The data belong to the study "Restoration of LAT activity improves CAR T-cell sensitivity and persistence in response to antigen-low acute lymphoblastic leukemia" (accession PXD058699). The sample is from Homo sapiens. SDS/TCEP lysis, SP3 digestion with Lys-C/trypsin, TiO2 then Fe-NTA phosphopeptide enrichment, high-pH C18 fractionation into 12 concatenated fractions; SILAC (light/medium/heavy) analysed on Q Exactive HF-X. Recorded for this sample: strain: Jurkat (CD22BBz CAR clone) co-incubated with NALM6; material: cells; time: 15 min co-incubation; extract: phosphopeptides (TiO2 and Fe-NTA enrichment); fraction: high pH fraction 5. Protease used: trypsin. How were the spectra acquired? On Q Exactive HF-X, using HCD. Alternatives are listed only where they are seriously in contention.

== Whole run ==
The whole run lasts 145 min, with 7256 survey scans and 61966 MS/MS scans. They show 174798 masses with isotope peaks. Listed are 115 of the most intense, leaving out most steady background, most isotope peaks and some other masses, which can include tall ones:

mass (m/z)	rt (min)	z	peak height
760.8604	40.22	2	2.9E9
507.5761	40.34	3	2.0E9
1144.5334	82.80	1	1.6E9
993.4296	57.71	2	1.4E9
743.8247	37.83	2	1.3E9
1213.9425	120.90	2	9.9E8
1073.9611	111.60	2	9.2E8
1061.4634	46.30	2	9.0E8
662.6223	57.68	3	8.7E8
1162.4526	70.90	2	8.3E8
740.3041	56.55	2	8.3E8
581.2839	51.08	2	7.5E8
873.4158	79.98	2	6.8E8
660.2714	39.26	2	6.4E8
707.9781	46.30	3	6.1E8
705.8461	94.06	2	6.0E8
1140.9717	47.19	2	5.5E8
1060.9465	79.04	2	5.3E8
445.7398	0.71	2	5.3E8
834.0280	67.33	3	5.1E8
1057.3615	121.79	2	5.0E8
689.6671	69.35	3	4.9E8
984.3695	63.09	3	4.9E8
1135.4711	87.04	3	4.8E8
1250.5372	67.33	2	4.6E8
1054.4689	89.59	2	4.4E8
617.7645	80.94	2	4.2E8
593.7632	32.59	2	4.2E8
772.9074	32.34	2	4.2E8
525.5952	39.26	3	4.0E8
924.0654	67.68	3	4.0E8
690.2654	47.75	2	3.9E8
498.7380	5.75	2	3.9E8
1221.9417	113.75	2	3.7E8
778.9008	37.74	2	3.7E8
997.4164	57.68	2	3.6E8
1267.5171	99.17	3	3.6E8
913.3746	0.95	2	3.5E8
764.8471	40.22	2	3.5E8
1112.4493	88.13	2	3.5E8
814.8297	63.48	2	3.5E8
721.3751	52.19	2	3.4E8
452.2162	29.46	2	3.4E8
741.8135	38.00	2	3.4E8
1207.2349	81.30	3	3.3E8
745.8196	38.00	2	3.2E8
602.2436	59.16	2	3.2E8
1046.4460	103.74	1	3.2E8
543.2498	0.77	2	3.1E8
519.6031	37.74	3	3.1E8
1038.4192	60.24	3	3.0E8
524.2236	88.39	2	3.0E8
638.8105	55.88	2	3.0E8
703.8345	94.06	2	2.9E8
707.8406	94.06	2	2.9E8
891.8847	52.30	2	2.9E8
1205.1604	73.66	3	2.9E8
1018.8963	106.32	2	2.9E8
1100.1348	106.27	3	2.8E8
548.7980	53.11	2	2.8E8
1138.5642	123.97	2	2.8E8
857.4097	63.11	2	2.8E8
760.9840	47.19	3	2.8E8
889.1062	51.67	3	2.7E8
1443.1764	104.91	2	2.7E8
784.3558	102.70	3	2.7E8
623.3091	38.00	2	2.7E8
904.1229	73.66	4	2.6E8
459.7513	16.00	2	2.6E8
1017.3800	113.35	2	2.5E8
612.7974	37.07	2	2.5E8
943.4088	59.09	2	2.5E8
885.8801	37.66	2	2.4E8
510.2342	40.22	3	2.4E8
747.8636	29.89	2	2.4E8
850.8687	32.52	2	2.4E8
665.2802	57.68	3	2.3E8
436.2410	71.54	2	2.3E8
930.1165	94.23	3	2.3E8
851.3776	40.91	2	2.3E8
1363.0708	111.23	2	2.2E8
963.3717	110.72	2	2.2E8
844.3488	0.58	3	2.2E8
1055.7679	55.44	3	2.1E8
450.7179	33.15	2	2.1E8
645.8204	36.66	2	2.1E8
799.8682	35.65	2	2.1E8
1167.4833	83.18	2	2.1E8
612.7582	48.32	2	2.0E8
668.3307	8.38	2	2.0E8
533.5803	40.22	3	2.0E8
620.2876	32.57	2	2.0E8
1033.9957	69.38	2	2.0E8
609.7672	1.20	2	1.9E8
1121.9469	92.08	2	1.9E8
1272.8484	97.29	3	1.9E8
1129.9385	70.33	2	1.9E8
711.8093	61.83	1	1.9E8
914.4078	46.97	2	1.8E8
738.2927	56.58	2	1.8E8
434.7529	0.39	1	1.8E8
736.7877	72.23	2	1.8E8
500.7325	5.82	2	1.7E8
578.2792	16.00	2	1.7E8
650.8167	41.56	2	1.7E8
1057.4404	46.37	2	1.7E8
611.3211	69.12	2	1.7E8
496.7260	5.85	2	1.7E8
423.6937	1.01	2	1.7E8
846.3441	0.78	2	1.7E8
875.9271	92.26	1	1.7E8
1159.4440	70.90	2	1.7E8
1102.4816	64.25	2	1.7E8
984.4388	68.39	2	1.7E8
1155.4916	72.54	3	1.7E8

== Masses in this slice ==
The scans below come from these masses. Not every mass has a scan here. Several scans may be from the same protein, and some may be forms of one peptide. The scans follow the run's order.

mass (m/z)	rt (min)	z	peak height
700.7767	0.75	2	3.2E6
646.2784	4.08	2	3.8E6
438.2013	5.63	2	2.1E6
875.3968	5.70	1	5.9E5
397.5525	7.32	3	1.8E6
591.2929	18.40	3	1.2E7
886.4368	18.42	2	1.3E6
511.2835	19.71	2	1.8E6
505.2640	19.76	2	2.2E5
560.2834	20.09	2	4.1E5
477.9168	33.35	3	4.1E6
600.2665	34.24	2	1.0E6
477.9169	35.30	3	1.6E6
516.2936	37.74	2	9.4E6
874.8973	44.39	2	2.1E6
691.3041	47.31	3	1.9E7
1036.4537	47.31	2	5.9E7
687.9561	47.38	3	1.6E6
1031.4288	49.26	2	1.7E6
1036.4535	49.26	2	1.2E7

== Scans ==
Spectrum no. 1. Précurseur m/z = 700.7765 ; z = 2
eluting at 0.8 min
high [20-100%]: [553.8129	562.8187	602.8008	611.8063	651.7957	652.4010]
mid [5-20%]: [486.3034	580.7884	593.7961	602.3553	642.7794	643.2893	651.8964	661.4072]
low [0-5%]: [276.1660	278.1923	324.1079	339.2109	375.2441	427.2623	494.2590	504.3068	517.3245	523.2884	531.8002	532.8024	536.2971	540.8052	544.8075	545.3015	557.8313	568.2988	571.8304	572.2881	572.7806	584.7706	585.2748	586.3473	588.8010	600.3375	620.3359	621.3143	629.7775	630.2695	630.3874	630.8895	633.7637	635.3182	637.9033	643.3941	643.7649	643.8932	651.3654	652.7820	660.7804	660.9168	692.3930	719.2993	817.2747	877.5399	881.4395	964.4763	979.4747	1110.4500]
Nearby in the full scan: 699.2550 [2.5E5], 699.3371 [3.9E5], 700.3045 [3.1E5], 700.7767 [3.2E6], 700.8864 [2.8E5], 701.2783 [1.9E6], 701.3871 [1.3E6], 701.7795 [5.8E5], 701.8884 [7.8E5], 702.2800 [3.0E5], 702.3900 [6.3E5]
Sequence: S[Phospho]RS[Phospho]RTS[Phospho]PITR (0.45); S[Phospho]RSRT[Phospho]S[Phospho]PITR (0.15)
The site of the modification is ambiguous.
From: Serine/arginine repetitive matrix protein 2 (SRRM2, Q9UQ35), if the peptide is right
Annotation for the first candidate:
  651.80 p-H3PO4^2
  486.30 y4
  817.27 b6-H3PO4
  276.17 y2
  568.30 y9-H3PO4^2
  979.47 y8-H3PO4
  324.11 b2

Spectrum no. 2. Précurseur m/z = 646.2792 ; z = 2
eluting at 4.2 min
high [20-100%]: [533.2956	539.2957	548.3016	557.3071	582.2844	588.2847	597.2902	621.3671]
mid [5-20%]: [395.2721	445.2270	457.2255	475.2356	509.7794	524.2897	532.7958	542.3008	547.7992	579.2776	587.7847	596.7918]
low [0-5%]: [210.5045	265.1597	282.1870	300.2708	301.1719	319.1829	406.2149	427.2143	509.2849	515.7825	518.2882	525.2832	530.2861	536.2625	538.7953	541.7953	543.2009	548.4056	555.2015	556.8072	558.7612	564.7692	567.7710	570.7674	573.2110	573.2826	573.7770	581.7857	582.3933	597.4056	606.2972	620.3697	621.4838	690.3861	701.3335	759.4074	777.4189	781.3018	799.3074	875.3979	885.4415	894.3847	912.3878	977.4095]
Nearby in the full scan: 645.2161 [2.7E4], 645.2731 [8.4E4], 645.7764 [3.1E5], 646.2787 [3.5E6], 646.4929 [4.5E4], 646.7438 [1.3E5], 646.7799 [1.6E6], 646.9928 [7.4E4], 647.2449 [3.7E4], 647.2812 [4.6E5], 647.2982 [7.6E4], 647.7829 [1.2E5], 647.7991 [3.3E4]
Sequence: S[Phospho]SR[Label:13C(6)]SS[Phospho]PELTR[Label:13C(6)] (0.65); SS[Phospho]R[Label:13C(6)]SS[Phospho]PELTR[Label:13C(6)] (0.30)
The site of the modification is ambiguous.
From: Serine/arginine repetitive matrix protein 2 (SRRM2, Q9UQ35)
Annotation for the first candidate:
  597.29 p-H3PO4^2
  621.37 y5
  395.27 y3
  282.19 y2
  573.21 b5-H3PO4
  777.42 y7-H3PO4
  319.18 b3-H3PO4
  265.16 y2-NH3
  912.39 b8-H3PO4
  875.40 y7
  406.21 b4-H3PO4
  690.39 y6-H3PO4
  799.31 b7-H3PO4

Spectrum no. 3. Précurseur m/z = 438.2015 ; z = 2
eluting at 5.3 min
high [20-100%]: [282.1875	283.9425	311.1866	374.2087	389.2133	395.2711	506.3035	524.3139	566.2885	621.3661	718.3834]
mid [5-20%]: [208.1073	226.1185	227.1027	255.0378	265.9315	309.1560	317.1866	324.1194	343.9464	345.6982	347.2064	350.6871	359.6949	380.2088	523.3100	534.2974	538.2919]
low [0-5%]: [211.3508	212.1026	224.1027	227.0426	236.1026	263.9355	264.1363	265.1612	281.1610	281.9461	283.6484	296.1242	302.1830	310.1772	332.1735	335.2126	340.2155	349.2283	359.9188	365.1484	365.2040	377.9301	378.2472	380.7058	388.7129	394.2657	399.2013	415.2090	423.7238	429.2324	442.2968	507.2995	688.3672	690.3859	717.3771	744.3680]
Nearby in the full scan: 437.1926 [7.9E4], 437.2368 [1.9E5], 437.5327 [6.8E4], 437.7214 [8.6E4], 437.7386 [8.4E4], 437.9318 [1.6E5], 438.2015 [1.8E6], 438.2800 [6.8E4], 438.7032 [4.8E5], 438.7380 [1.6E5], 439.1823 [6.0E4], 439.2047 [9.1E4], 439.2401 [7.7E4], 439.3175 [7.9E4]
Sequence: SS[Phospho]PELTR[Label:13C(6)] (0.90)
From: Serine/arginine repetitive matrix protein 2 (SRRM2, Q9UQ35)
Annotation:
  524.31 y4
  389.21 p-H3PO4^2
  395.27 y3
  621.37 y5
  311.19 y5^2
  506.30 y4-H2O
  282.19 y2
  255.04 b2
  227.10 PE internal
  345.70 y6-H3PO4^2
  265.16 y2-NH3
  690.39 y6-H3PO4
  378.25 y3-NH3
  227.04 a2
  302.18 y5-H2O^2

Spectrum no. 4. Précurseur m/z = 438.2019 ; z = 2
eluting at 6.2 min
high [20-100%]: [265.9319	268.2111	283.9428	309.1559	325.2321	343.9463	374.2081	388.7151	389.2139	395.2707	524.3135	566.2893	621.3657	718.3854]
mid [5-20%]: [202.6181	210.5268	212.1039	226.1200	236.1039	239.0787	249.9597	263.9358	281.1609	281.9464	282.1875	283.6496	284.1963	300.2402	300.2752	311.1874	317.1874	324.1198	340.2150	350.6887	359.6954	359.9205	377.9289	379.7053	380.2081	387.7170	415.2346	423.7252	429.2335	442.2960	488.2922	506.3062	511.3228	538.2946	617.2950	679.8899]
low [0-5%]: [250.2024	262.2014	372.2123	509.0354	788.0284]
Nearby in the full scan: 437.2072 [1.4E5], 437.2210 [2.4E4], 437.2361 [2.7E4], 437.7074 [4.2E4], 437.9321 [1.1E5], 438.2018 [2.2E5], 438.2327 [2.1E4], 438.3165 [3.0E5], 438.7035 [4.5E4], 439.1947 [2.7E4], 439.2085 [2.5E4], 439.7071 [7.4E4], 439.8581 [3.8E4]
The same precursor as scan 3. Shared peaks include scan 3's y2, y3, y4, y5 and y5^2.
Sequence: SS[Phospho]PELTR[Label:13C(6)] (0.75); S[Phospho]SPELTR[Label:13C(6)] (0.25)
The site of the modification is ambiguous.
From: Serine/arginine repetitive matrix protein 2 (SRRM2, Q9UQ35)
Annotation for the first candidate:
  524.31 y4
  389.21 p-H3PO4^2
  395.27 y3
  621.37 y5
  311.19 y5^2
  282.19 y2
  506.31 y4-H2O

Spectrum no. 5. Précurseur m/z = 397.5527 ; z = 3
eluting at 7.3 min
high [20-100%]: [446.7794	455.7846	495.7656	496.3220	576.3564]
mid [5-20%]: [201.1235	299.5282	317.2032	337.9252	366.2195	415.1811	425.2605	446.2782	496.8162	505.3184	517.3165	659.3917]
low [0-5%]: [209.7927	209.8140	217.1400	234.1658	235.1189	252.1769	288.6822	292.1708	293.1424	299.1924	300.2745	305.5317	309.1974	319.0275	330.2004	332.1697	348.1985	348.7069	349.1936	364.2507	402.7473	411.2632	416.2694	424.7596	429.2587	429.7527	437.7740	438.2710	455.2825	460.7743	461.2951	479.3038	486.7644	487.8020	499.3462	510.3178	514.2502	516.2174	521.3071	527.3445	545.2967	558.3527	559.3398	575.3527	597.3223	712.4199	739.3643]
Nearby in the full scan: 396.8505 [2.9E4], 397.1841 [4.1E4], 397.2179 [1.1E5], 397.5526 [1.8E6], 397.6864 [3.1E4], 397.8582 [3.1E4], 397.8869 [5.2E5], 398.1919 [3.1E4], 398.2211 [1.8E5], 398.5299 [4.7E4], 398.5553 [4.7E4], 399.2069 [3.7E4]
Sequence: TVAR[Label:13C(6)]T[Phospho]PLGQR[Label:13C(6)] (0.99)
From: Serine/arginine repetitive matrix protein 2 (SRRM2, Q9UQ35)
Annotation:
  446.78 y8-H3PO4^2
  576.36 y5
  495.77 y8^2
  366.22 y3
  415.18 AR[Label:13C(6)]T[Phospho] internal
  201.12 b2
  659.39 y6-H3PO4
  517.32 b5-H3PO4
  479.30 y4
  545.30 y9^2
  234.17 AR[Label:13C(6)] internal
  411.26 y7-H3PO4^2
  416.27 b4-H2O
  330.20 y6-H3PO4^2
  349.19 y3-NH3
  486.76 y8-H2O^2
  288.68 y5^2
  461.30 y4-H2O
  514.25 VAR[Label:13C(6)]T[Phospho] internal
  309.20 y2
  739.36 y6-H2O
  292.17 y2-NH3

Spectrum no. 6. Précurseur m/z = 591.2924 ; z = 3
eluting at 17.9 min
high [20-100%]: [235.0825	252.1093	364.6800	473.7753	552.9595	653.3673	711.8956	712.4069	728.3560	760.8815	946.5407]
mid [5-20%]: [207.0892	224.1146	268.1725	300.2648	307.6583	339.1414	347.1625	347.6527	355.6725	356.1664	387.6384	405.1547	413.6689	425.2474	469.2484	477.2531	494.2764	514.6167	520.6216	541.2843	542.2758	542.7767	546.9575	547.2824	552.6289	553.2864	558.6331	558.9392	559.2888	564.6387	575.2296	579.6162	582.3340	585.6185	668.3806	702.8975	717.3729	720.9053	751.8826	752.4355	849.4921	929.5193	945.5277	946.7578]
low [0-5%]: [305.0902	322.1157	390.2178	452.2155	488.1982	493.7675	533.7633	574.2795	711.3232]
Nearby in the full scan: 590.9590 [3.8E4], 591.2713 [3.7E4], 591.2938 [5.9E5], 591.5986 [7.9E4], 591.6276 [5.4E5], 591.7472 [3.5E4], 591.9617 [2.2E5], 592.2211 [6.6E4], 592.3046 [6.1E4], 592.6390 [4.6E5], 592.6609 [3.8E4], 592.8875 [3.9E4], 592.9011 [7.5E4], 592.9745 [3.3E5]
Sequence: NHSGS[Phospho]R[Label:13C(6)]TPPVALNSSR[Label:13C(6)] (0.60); NHSGSR[Label:13C(6)]T[Phospho]PPVALNSSR[Label:13C(6)] (0.40)
The site of the modification is ambiguous.
From: Serine/arginine repetitive matrix protein 2 (SRRM2, Q9UQ35)
Annotation for the first candidate:
  946.54 y9
  711.90 y14-H3PO4^2
  252.11 b2
  473.78 y9^2
  235.08 b2-NH3
  653.37 y6
  364.68 b7-H3PO4^2
  760.88 y14^2
  728.36 b7-H3PO4
  849.49 y8
  413.67 b7^2
  668.38 y13-H3PO4^2
  558.63 p-H3PO4^3
  469.25 y4
  405.15 b7-NH3^2
  717.37 y13^2
  582.33 y5
  585.62 p-NH3^3
  751.88 y14-H2O^2
  752.44 y7
  929.52 y9-NH3
  224.11 a2
  268.17 y2
  339.14 b3
  425.25 y8^2
  488.20 GS[Phospho]R[Label:13C(6)]T internal
  452.22 y4-NH3
  322.12 b3-NH3

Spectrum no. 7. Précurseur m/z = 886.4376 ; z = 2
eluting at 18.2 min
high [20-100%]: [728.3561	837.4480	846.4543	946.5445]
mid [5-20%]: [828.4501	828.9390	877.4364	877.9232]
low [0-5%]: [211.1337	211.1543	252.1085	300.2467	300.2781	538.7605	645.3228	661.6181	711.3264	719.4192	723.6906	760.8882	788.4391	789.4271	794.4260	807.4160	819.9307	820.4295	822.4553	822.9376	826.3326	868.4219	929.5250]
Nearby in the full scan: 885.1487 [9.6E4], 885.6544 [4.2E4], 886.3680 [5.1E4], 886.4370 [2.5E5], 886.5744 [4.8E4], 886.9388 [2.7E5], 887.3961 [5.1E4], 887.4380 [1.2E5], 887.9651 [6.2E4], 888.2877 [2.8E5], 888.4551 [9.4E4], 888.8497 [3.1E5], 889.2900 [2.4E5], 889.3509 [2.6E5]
Sequence: NHSGSR[Label:13C(6)]T[Phospho]PPVALNSSR[Label:13C(6)] (0.30)
From: Serine/arginine repetitive matrix protein 2 (SRRM2, Q9UQ35), if the peptide is right
Annotation:
  837.45 p-H3PO4^2
  946.54 y9
  728.36 b7-H3PO4
  877.92 p-NH3^2
  877.44 p-H2O^2
  826.33 b7
  929.53 y9-NH3
  645.32 b6
  760.89 y14^2
  252.11 b2

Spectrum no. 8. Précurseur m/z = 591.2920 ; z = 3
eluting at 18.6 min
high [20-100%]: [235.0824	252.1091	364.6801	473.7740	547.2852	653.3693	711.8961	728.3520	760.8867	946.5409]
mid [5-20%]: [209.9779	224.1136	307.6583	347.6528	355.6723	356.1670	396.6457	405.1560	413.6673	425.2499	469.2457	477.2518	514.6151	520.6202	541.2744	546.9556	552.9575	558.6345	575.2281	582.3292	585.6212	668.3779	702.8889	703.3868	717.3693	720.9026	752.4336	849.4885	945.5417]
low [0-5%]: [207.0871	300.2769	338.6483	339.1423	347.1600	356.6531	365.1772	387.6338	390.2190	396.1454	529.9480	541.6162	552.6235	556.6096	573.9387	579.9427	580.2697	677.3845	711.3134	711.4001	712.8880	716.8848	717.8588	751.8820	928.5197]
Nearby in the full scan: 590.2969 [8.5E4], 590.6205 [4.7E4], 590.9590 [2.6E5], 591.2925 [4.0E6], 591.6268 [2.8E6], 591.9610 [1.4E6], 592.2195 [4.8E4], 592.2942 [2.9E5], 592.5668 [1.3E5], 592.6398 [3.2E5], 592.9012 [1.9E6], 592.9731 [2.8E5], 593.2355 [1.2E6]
Sequence: NHSGS[Phospho]R[Label:13C(6)]TPPVALNSSR[Label:13C(6)] (0.55); NHSGSR[Label:13C(6)]T[Phospho]PPVALNSSR[Label:13C(6)] (0.45)
The site of the modification is ambiguous.
From: Serine/arginine repetitive matrix protein 2 (SRRM2, Q9UQ35)
Annotation for the first candidate:
  946.54 y9
  711.90 y14-H3PO4^2
  252.11 b2
  473.77 y9^2
  235.08 b2-NH3
  653.37 y6
  728.35 b7-H3PO4
  364.68 b7-H3PO4^2
  760.89 y14^2
  668.38 y13-H3PO4^2
  849.49 y8
  413.67 b7^2
  582.33 y5
  405.16 b7-NH3^2
  425.25 y8^2
  585.62 p-NH3^3
  752.43 y7
  558.63 p-H3PO4^3
  224.11 a2
  469.25 y4
  717.37 y13^2
  751.88 y14-H2O^2
  339.14 b3

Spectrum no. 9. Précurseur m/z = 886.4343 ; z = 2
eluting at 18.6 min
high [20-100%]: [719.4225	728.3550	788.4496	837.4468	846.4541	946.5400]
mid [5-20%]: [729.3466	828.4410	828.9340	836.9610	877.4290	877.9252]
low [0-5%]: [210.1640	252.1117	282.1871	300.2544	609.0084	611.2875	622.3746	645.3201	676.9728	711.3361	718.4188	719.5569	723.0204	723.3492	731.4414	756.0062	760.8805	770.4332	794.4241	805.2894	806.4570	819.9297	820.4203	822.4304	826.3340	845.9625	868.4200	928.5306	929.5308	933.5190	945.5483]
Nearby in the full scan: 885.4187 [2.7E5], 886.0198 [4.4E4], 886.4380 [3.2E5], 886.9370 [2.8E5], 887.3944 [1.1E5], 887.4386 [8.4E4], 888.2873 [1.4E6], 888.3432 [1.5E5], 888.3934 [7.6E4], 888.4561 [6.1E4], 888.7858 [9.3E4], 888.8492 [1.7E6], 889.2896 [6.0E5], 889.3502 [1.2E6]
Sequence: no peptide assigned

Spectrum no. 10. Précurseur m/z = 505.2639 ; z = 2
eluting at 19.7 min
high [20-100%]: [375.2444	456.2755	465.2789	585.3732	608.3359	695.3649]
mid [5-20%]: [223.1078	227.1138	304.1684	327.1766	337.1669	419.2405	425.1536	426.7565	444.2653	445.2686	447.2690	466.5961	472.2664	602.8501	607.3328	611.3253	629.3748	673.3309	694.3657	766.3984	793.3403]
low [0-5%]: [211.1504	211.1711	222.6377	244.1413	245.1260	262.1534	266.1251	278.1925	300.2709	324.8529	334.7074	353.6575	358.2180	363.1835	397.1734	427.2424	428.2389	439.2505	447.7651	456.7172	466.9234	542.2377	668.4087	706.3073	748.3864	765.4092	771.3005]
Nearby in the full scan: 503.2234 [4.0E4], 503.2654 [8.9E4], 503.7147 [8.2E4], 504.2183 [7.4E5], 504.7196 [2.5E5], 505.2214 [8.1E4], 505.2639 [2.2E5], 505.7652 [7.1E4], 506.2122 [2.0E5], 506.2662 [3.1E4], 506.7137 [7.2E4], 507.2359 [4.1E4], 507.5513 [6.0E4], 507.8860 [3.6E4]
Sequence: SRT[Phospho]PLISR (0.90)
From: Serine/arginine repetitive matrix protein 2 (SRRM2, Q9UQ35)
Annotation:
  456.28 p-H3PO4^2
  375.24 y3
  585.37 y5
  327.18 b3-H3PO4
  766.40 y6
  425.15 b3
  227.11 b2-NH3
  334.71 y6-H3PO4^2
  668.41 y6-H3PO4
  245.13 y2-NH3
  748.39 b6
  262.15 y2
  244.14 b2

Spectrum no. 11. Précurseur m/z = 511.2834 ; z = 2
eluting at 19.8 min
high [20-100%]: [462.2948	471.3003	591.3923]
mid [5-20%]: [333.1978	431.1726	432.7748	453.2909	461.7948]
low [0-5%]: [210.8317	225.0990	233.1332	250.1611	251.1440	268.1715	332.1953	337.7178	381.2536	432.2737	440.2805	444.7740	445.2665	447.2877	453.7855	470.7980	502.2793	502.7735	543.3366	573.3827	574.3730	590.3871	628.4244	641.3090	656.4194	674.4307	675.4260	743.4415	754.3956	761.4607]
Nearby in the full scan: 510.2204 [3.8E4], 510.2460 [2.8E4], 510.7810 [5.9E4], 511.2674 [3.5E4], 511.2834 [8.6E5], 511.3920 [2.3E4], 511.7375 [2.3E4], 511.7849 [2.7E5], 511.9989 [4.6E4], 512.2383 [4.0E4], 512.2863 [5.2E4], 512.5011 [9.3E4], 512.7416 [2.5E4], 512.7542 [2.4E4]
Sequence: SR[Label:13C(6)]T[Phospho]PLISR[Label:13C(6)] (0.99)
From: Serine/arginine repetitive matrix protein 2 (SRRM2, Q9UQ35)
Annotation:
  462.29 p-H3PO4^2
  591.39 y5
  333.20 b3-H3PO4
  431.17 b3
  674.43 y6-H3PO4
  502.28 p-H2O^2
  268.17 y2
  250.16 b2
  656.42 b6-H3PO4
  251.14 y2-NH3
  337.72 y6-H3PO4^2
  233.13 b2-NH3
  543.34 b5-H3PO4
  743.44 b7-H3PO4
  381.25 y3
  754.40 b6
  574.37 y5-NH3
  641.31 b5
  502.77 p-NH3^2
  573.38 y5-H2O

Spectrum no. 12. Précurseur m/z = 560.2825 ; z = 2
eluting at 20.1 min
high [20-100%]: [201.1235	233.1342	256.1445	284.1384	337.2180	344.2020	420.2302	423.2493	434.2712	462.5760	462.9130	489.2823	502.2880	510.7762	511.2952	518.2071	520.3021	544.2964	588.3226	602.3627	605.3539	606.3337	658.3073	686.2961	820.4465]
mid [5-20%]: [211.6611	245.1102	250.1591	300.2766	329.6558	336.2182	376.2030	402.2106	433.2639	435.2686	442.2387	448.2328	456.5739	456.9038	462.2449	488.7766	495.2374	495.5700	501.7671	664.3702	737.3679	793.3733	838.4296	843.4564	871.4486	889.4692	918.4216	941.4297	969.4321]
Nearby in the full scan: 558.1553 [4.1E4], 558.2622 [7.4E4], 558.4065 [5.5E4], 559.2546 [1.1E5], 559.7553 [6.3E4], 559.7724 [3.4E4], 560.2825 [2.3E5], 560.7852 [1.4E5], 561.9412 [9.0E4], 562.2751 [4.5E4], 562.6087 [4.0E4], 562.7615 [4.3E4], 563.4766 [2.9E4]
Sequence: SR[Label:13C(6)]TS[Phospho]PAPWK[Label:2H(4)] (0.85); SR[Label:13C(6)]T[Phospho]SPAPWK[Label:2H(4)] (0.15)
The site of the modification is ambiguous.
From: Serine/arginine repetitive matrix protein 2 (SRRM2, Q9UQ35)
Annotation for the first candidate:
  686.30 b6
  420.23 b4-H3PO4
  434.27 y3
  511.30 p-H3PO4^2
  588.32 b6-H3PO4
  658.31 a6
  602.36 y5
  518.21 b4
  233.13 b2-NH3
  337.22 y2
  969.43 b8
  941.43 a8
  871.45 b8-H3PO4
  250.16 b2

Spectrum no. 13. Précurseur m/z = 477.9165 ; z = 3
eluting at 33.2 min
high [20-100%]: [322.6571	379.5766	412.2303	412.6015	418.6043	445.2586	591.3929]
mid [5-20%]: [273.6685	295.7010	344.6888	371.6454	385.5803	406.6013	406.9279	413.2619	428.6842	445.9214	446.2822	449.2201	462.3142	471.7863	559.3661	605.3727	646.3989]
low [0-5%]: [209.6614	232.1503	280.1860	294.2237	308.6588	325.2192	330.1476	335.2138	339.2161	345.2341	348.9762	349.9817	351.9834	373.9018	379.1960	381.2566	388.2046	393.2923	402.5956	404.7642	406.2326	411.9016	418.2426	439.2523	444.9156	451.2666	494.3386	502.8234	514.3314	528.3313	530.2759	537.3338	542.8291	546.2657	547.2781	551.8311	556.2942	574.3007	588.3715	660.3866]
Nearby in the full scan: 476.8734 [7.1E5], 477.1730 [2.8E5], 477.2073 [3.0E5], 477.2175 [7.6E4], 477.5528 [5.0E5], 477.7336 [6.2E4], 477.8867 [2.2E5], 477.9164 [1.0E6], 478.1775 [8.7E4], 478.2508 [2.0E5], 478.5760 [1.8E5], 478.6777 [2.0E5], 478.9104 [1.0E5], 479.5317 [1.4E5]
Sequence: R[Label:13C(6)]S[Phospho]LT[Phospho]R[Label:13C(6)]SPPAIR[Label:13C(6)] (0.95)
From: Serine/arginine repetitive matrix protein 2 (SRRM2, Q9UQ35)
Annotation:
  445.26 p-H3PO4^3
  559.37 y5
  462.31 y4
  646.40 y6
  428.68 b6-NH3^2
  344.69 b5-H3PO4^2
  446.28 y8-H3PO4^2
  280.19 y5^2
  294.22 y2
  232.15 b2-H3PO4
  502.82 y9-H3PO4^2
  388.20 b6-H3PO4^2
  345.23 b3-H3PO4
  404.76 y7^2

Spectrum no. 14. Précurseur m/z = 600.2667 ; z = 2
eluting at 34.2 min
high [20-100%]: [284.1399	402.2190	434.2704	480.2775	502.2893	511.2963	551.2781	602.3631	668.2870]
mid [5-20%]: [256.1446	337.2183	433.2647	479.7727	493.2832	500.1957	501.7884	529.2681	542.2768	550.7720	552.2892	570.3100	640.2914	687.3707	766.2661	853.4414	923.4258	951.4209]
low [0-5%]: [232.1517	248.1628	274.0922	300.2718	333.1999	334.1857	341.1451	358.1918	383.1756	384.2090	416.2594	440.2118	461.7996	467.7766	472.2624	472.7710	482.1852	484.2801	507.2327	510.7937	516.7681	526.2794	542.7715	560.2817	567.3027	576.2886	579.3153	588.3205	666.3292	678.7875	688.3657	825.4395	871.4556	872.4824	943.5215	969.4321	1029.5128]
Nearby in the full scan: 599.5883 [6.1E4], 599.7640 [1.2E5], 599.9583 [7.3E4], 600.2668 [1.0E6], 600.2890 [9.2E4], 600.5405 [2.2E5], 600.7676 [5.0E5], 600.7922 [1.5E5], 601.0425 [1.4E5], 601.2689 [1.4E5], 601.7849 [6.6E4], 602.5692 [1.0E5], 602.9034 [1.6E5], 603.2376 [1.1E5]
Compared with scan 12, this peptide measures about 79.97 Da heavier. The peaks in common include that scan's y2, y3 and y5. Moved by the same mass: scan 12's b6 to 766.27.
Sequence: S[Phospho]R[Label:13C(6)]TS[Phospho]PAPWK[Label:2H(4)] (0.95)
From: Serine/arginine repetitive matrix protein 2 (SRRM2, Q9UQ35)
Annotation:
  551.28 p-H3PO4^2
  434.27 y3
  668.29 b6-H3PO4
  602.36 y5
  284.14 PW internal
  500.20 b4-H3PO4
  256.14 PW-CO internal
  951.42 b8-H3PO4
  337.22 y2
  766.27 b6
  383.18 b7-H3PO4^2
  333.20 b3-H3PO4
  232.15 b2-H3PO4
  416.26 y3-H2O
  516.77 y8^2
  467.78 y8-H3PO4^2

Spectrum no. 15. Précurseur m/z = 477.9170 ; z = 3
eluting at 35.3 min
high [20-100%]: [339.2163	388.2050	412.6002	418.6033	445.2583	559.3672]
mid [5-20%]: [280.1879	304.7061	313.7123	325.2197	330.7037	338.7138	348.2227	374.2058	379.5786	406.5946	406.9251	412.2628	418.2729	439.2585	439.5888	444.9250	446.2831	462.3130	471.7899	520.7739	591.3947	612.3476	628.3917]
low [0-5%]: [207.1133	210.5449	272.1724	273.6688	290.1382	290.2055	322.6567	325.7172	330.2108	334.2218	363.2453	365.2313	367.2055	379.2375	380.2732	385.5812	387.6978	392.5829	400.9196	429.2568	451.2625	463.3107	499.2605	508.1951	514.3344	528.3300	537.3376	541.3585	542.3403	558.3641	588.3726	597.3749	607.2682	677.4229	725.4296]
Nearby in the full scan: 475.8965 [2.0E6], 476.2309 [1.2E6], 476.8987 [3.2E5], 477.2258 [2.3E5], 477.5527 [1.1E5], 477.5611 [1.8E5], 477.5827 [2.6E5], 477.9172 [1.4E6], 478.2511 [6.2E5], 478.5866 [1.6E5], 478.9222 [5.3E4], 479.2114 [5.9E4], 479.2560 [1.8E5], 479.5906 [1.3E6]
The same precursor as scan 13, but 2 min later. A modification may sit on another residue here, which would move the fragments between the two sites. Recurring here: scan 13's y4, y5 and y5^2.
Sequence: R[Label:13C(6)]SLT[Phospho]R[Label:13C(6)]S[Phospho]PPAIR[Label:13C(6)] (0.75); R[Label:13C(6)]S[Phospho]LTR[Label:13C(6)]S[Phospho]PPAIR[Label:13C(6)] (0.20)
The site of the modification is ambiguous.
From: Serine/arginine repetitive matrix protein 2 (SRRM2, Q9UQ35)
Annotation for the first candidate:
  559.37 y5
  445.26 p-H3PO4^3
  388.21 b6-H3PO4^2
  462.31 y4
  304.71 b5-H3PO4^2
  280.19 y5^2
  446.28 b4-H3PO4
  628.39 y6-H3PO4
  520.77 b9-H3PO4^2
  542.34 y5-NH3
  363.25 b3

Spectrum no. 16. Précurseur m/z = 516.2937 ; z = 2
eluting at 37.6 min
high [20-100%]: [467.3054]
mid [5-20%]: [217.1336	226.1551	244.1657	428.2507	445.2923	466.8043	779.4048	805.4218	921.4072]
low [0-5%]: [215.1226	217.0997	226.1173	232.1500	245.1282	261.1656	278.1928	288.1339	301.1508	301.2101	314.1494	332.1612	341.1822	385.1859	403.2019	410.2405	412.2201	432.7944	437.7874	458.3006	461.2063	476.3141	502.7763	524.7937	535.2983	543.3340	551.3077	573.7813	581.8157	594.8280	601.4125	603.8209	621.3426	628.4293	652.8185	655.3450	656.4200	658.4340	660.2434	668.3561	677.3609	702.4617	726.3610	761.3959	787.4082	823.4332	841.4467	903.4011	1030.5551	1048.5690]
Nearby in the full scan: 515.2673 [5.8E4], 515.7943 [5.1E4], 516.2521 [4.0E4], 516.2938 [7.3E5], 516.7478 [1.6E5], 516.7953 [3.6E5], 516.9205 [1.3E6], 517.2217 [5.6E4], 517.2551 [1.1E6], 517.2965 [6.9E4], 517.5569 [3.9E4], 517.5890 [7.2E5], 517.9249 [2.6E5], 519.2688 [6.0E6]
Sequence: S[Phospho]R[Label:13C(6)]TPLLPR[Label:13C(6)] (0.85)
From: Serine/arginine repetitive matrix protein 2 (SRRM2, Q9UQ35)
Annotation:
  467.31 p-H3PO4^2
  432.79 y7^2
  656.42 b6-H3PO4
  702.46 y6
  601.41 y5
  261.17 y2-NH3
  232.15 b2-H3PO4
  278.19 y2
  301.21 y5^2
  543.33 b5-H3PO4

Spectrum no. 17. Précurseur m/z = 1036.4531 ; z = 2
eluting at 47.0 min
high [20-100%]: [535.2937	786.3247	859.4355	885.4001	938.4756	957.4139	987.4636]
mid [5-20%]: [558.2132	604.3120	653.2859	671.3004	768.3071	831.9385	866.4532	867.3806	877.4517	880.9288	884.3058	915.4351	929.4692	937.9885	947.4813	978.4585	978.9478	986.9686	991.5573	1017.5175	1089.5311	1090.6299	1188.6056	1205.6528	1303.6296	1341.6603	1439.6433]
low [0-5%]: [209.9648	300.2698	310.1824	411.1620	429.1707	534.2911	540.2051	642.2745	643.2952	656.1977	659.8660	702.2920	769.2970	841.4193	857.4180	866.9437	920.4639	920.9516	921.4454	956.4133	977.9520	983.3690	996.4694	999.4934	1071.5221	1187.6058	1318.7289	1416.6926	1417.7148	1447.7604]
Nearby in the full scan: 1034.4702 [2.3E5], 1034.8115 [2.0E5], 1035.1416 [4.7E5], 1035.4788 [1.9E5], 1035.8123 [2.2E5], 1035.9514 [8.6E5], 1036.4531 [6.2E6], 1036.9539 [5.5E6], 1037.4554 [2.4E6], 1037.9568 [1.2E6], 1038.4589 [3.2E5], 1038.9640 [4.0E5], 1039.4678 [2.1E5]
Sequence: SGS[Phospho]SQELDVK[Label:2H(4)]PSAS[Phospho]PQER[Label:13C(6)] (0.85); S[Phospho]GSSQELDVK[Label:2H(4)]PSAS[Phospho]PQER[Label:13C(6)] (0.10)
The site of the modification is ambiguous.
From: Serine/arginine repetitive matrix protein 2 (SRRM2, Q9UQ35)
Annotation for the first candidate:
  987.46 p-H3PO4^2
  859.44 y8-H3PO4
  535.29 y4
  957.41 y8
  885.40 b9-H3PO4
  786.32 b8-H3PO4
  1090.63 y10-H3PO4
  1188.61 y10
  1089.53 y9
  991.56 y9-H3PO4
  671.30 b7-H3PO4
  558.21 b6-H3PO4
  1205.65 y11-H3PO4
  831.94 y15-H3PO4^2
  880.93 y15^2
  884.31 b8
  1303.63 y11
  1017.52 b10-H3PO4
  1439.64 b14-H3PO4
  915.44 y16-H3PO4^2
  604.31 y5-H3PO4
  1318.73 y12-H3PO4
  429.17 b5-H3PO4
  702.29 y5
  983.37 b9
  656.20 b6
  659.87 y12-H3PO4^2
  310.18 y2
  1071.52 y9-H2O

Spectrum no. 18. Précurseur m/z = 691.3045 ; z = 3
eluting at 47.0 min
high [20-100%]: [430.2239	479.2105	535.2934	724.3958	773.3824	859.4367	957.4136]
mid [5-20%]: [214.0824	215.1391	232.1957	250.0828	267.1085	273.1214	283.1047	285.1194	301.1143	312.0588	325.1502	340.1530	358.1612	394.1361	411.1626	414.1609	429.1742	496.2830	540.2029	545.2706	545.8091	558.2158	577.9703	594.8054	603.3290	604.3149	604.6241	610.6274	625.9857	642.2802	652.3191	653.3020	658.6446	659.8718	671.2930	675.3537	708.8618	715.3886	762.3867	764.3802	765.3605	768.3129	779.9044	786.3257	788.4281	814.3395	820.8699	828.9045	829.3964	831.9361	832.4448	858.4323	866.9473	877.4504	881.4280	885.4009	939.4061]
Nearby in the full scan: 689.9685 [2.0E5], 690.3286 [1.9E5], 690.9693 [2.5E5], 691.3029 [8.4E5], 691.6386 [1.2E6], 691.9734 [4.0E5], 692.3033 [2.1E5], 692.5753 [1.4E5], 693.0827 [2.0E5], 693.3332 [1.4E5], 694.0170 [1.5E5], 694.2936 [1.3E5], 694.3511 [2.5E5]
Sequence: S[Phospho]GSSQELDVK[Label:2H(4)]PSAS[Phospho]PQER[Label:13C(6)] (0.55); SGS[Phospho]SQELDVK[Label:2H(4)]PSAS[Phospho]PQER[Label:13C(6)] (0.40)
The site of the modification is ambiguous.
From: Serine/arginine repetitive matrix protein 2 (SRRM2, Q9UQ35)
Annotation for the first candidate:
  859.44 y8-H3PO4
  957.41 y8
  535.29 y4
  479.21 y8^2
  430.22 y8-H3PO4^2
  773.38 y13^2
  724.40 y13-H3PO4^2
  708.86 y12^2
  545.27 y9^2
  594.81 y10^2
  786.33 b8-H3PO4
  214.08 b3-H3PO4
  659.87 y12-H3PO4^2
  652.32 y11^2
  301.11 b4-H3PO4
  764.38 y13-H2O^2
  762.39 y7-H3PO4
  429.17 b5-H3PO4
  558.22 b6-H3PO4
  496.28 y9-H3PO4^2
  232.20 VK[Label:2H(4)] internal
  885.40 b9-H3PO4
  603.33 y11-H3PO4^2
  604.31 y5-H3PO4
  675.35 y6-H3PO4
  358.16 ELD internal
  658.64 p-H3PO4^3
  788.43 y14-H3PO4^2
  832.44 y15-H3PO4^2 M+1
  828.90 y14-NH3^2
  939.41 y8-H2O
  340.15 ELD-H2O internal
  831.94 y15-H3PO4^2
  312.06 b3

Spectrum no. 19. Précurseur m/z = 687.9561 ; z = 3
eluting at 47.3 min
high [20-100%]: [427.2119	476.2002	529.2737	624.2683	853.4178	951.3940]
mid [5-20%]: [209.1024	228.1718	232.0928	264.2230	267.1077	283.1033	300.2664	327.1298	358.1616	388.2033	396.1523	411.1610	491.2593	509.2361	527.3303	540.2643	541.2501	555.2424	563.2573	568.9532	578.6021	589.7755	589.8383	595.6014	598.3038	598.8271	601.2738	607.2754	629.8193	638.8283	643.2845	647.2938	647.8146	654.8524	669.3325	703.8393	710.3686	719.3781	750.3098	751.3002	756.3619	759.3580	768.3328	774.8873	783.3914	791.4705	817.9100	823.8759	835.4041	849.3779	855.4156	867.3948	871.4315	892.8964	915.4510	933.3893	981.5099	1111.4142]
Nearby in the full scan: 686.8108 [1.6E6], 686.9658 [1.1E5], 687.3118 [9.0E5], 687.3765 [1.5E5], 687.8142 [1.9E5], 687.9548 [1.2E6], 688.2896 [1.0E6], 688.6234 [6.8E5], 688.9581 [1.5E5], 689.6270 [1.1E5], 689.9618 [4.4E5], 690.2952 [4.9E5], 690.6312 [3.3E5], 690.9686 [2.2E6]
Sequence: SGSS[Phospho]QELDVKPSAS[Phospho]PQER (0.65); SGS[Phospho]SQELDVKPSAS[Phospho]PQER (0.20); S[Phospho]GSSQELDVKPSAS[Phospho]PQER (0.10)
The site of the modification is ambiguous.
From: Serine/arginine repetitive matrix protein 2 (SRRM2, Q9UQ35)
Annotation for the first candidate:
  853.42 y8-H3PO4
  951.39 y8
  529.27 y4
  476.20 y8^2
  427.21 y8-H3PO4^2
  703.84 y12^2
  654.85 y12-H3PO4^2
  756.36 y7-H3PO4
  647.29 y11^2
  228.17 VK internal
  491.26 y9-H3PO4^2
  669.33 y6-H3PO4
  232.09 b3
  933.39 y8-H2O
  358.16 ELD internal
  759.36 y13-H2O^2
  981.51 y9-H3PO4
  823.88 y14-NH3^2

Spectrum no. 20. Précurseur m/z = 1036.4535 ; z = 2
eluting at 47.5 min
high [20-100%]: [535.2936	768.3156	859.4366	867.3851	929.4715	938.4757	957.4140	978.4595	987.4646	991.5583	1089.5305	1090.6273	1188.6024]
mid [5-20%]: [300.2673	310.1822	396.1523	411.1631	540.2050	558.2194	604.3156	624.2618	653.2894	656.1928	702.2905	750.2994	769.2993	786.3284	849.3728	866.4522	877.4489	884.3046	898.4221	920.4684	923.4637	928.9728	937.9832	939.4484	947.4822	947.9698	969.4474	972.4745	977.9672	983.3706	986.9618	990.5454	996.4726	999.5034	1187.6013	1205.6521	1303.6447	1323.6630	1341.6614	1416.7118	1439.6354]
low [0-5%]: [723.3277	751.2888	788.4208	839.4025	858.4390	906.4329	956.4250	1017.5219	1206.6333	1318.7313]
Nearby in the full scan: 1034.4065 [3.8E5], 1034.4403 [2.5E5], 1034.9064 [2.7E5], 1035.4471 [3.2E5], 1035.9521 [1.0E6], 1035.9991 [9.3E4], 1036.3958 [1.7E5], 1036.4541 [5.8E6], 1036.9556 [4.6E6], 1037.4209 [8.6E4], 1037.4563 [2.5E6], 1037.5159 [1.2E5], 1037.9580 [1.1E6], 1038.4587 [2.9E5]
Sequence: S[Phospho]GSSQELDVK[Label:2H(4)]PSAS[Phospho]PQER[Label:13C(6)] (0.50); SGSS[Phospho]QELDVK[Label:2H(4)]PSAS[Phospho]PQER[Label:13C(6)] (0.30); SGS[Phospho]SQELDVK[Label:2H(4)]PSAS[Phospho]PQER[Label:13C(6)] (0.15)
The site of the modification is ambiguous.
From: Serine/arginine repetitive matrix protein 2 (SRRM2, Q9UQ35)
Annotation for the first candidate:
  987.46 p-H3PO4^2
  859.44 y8-H3PO4
  535.29 y4
  957.41 y8
  1090.63 y10-H3PO4
  1188.60 y10
  991.56 y9-H3PO4
  1089.53 y9
  1205.65 y11-H3PO4
  884.30 b8
  1439.64 b14-H3PO4
  786.33 b8-H3PO4
  983.37 b9
  1416.71 y12
  702.29 y5
  656.19 b6
  310.18 y2
  604.32 y5-H3PO4
  558.22 b6-H3PO4
  1318.73 y12-H3PO4
  788.42 y14-H3PO4^2
  1017.52 b10-H3PO4

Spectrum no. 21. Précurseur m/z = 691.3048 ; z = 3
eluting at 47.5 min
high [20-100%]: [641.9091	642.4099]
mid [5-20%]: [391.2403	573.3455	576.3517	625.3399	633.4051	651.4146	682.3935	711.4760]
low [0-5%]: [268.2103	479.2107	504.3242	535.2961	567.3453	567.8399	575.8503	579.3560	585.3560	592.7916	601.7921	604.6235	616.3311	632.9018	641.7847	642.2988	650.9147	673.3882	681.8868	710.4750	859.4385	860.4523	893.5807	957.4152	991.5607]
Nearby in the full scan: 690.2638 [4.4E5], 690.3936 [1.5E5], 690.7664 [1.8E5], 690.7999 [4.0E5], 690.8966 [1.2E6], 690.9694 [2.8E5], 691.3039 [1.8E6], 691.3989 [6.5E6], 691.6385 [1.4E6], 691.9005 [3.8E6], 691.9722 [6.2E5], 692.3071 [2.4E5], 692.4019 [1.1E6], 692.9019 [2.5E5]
Sequence: SGS[Phospho]SQELDVK[Label:2H(4)]PSAS[Phospho]PQER[Label:13C(6)] (0.20); SGSS[Phospho]QELDVK[Label:2H(4)]PSAS[Phospho]PQER[Label:13C(6)] (0.20); S[Phospho]GSSQELDVK[Label:2H(4)]PSAS[Phospho]PQER[Label:13C(6)] (0.15)
The site of the modification is ambiguous.
From: Serine/arginine repetitive matrix protein 2 (SRRM2, Q9UQ35), if the peptide is right
Annotation for the first candidate:
  859.44 y8-H3PO4
  641.78 b12-NH3^2
  957.42 y8
  479.21 y8^2
  535.30 y4
  991.56 y9-H3PO4

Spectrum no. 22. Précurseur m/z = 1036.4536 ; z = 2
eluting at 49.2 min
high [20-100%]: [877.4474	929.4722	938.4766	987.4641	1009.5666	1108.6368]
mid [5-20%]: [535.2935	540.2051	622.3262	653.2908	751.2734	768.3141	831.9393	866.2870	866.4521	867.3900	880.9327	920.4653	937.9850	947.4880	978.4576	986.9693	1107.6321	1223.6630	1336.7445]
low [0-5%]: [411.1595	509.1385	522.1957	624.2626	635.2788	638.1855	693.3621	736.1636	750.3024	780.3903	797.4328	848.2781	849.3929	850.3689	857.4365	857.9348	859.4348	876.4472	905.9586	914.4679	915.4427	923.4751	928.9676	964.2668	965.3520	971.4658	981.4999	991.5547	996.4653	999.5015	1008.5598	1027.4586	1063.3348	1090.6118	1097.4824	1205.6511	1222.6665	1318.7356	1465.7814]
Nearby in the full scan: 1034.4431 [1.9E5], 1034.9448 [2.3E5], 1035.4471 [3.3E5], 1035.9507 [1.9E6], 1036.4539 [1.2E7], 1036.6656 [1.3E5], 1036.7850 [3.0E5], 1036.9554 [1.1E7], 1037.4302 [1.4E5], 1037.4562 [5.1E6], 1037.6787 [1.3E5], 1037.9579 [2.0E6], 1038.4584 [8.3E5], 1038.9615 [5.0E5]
Sequence: SGS[Phospho]S[Phospho]QELDVK[Label:2H(4)]PSASPQER[Label:13C(6)] (0.80); S[Phospho]GSS[Phospho]QELDVK[Label:2H(4)]PSASPQER[Label:13C(6)] (0.20)
The site of the modification is ambiguous.
From: Serine/arginine repetitive matrix protein 2 (SRRM2, Q9UQ35)
Annotation for the first candidate:
  877.45 y8
  987.46 p-H3PO4^2
  1108.64 y10
  1009.57 y9
  1223.66 y11
  535.29 y4
  1336.74 y12
  622.33 y5
  866.29 b8-H3PO4
  831.94 y15-H3PO4^2
  751.27 b7-H3PO4
  880.93 y15^2
  965.35 b9-H3PO4
  964.27 b8
  859.43 y8-H2O
  638.19 b6-H3PO4
  915.44 y16-H3PO4^2
  797.43 y14^2
  1465.78 y13
  1205.65 y11-H2O
  736.16 b6
  693.36 y6
  1097.48 b10-H3PO4
  780.39 y7
  1063.33 b9
  991.55 y9-H2O
  509.14 b5-H3PO4
  1027.46 p-H2O^2
  1318.74 y12-H2O
  1090.61 y10-H2O

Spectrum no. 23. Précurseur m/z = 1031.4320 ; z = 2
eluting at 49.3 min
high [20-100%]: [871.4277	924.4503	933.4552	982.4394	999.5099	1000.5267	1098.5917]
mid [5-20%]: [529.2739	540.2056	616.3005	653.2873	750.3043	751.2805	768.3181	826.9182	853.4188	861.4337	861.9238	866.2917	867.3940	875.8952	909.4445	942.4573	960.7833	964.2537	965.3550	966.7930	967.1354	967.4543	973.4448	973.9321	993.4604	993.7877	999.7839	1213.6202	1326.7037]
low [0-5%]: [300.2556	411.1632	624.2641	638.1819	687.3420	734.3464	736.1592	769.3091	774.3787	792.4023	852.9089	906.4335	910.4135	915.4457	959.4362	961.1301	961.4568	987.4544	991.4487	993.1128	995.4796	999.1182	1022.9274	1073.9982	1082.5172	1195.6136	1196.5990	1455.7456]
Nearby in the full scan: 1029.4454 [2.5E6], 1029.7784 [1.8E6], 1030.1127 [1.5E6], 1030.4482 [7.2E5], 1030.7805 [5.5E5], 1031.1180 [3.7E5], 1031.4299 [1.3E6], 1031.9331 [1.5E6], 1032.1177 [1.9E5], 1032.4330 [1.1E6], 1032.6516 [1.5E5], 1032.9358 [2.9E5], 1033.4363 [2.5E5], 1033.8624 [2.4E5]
Sequence: SGS[Phospho]S[Phospho]QELDVKPSASPQER (0.75); S[Phospho]GSS[Phospho]QELDVKPSASPQER (0.20)
The site of the modification is ambiguous.
From: Serine/arginine repetitive matrix protein 2 (SRRM2, Q9UQ35)
Annotation for the first candidate:
  871.43 y8
  982.44 p-H3PO4^2
  1098.59 y10
  1213.62 y11
  867.39 y15-NH3^2
  529.27 y4
  853.42 y8-H2O
  866.29 b8-H3PO4
  616.30 y5
  1326.70 y12
  826.92 y15-H3PO4^2
  965.36 b9-H3PO4
  1455.75 y13
  638.18 b6-H3PO4
  792.40 y14^2
  910.41 y16-H3PO4^2
  736.16 b6
  1196.60 y11-NH3
  687.34 y6
  1195.61 y11-H2O
  774.38 y7
  1022.93 p-NH3^2

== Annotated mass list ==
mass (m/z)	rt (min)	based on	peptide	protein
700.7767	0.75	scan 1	S[Phospho]RS[Phospho]RTS[Phospho]PITR (only a guess)	SRRM2, if the peptide is right
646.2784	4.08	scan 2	S[Phospho]SR[Label:13C(6)]SS[Phospho]PELTR[Label:13C(6)] (site uncertain)	SRRM2
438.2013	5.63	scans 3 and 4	SS[Phospho]PELTR[Label:13C(6)]	SRRM2
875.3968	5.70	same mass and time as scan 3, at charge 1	SS[Phospho]PELTR[Label:13C(6)]	SRRM2
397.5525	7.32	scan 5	TVAR[Label:13C(6)]T[Phospho]PLGQR[Label:13C(6)]	SRRM2
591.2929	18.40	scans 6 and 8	NHSGS[Phospho]R[Label:13C(6)]TPPVALNSSR[Label:13C(6)] (site uncertain)	SRRM2
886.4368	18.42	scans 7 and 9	NHSGSR[Label:13C(6)]T[Phospho]PPVALNSSR[Label:13C(6)] (only a guess)	SRRM2, if the peptide is right
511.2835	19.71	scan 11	SR[Label:13C(6)]T[Phospho]PLISR[Label:13C(6)]	SRRM2
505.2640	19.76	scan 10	SRT[Phospho]PLISR	SRRM2
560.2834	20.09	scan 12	SR[Label:13C(6)]TS[Phospho]PAPWK[Label:2H(4)] (site uncertain)	SRRM2
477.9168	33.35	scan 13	R[Label:13C(6)]S[Phospho]LT[Phospho]R[Label:13C(6)]SPPAIR[Label:13C(6)]	SRRM2
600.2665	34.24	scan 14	S[Phospho]R[Label:13C(6)]TS[Phospho]PAPWK[Label:2H(4)]	SRRM2
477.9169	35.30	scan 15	R[Label:13C(6)]SLT[Phospho]R[Label:13C(6)]S[Phospho]PPAIR[Label:13C(6)] (site uncertain)	SRRM2
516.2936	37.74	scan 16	S[Phospho]R[Label:13C(6)]TPLLPR[Label:13C(6)]	SRRM2
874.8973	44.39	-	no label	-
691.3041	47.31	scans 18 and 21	S[Phospho]GSSQELDVK[Label:2H(4)]PSAS[Phospho]PQER[Label:13C(6)] (site uncertain)	SRRM2
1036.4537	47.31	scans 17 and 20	SGS[Phospho]SQELDVK[Label:2H(4)]PSAS[Phospho]PQER[Label:13C(6)] (site uncertain)	SRRM2
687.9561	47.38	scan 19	SGSS[Phospho]QELDVKPSAS[Phospho]PQER (site uncertain)	SRRM2
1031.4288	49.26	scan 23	SGS[Phospho]S[Phospho]QELDVKPSASPQER (site uncertain)	SRRM2
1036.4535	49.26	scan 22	SGS[Phospho]S[Phospho]QELDVK[Label:2H(4)]PSASPQER[Label:13C(6)] (site uncertain)	SRRM2

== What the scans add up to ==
- Scans 2, 3, 4, 5, 6, 8, 10, 11, 12, 13, 14, 15, 16, 17, 18, 19, 20, 22 and 23: 9 peptides of Serine/arginine repetitive matrix protein 2 (SRRM2, Q9UQ35). These scans cover residues 1527-1536, 1539-1556, 1690-1699, 1854-1862, 1878-1885, 2032-2039, 2066-2076 and 2098-2113 of its 2752 residues. Scans 1, 7 and 21 may belong here too.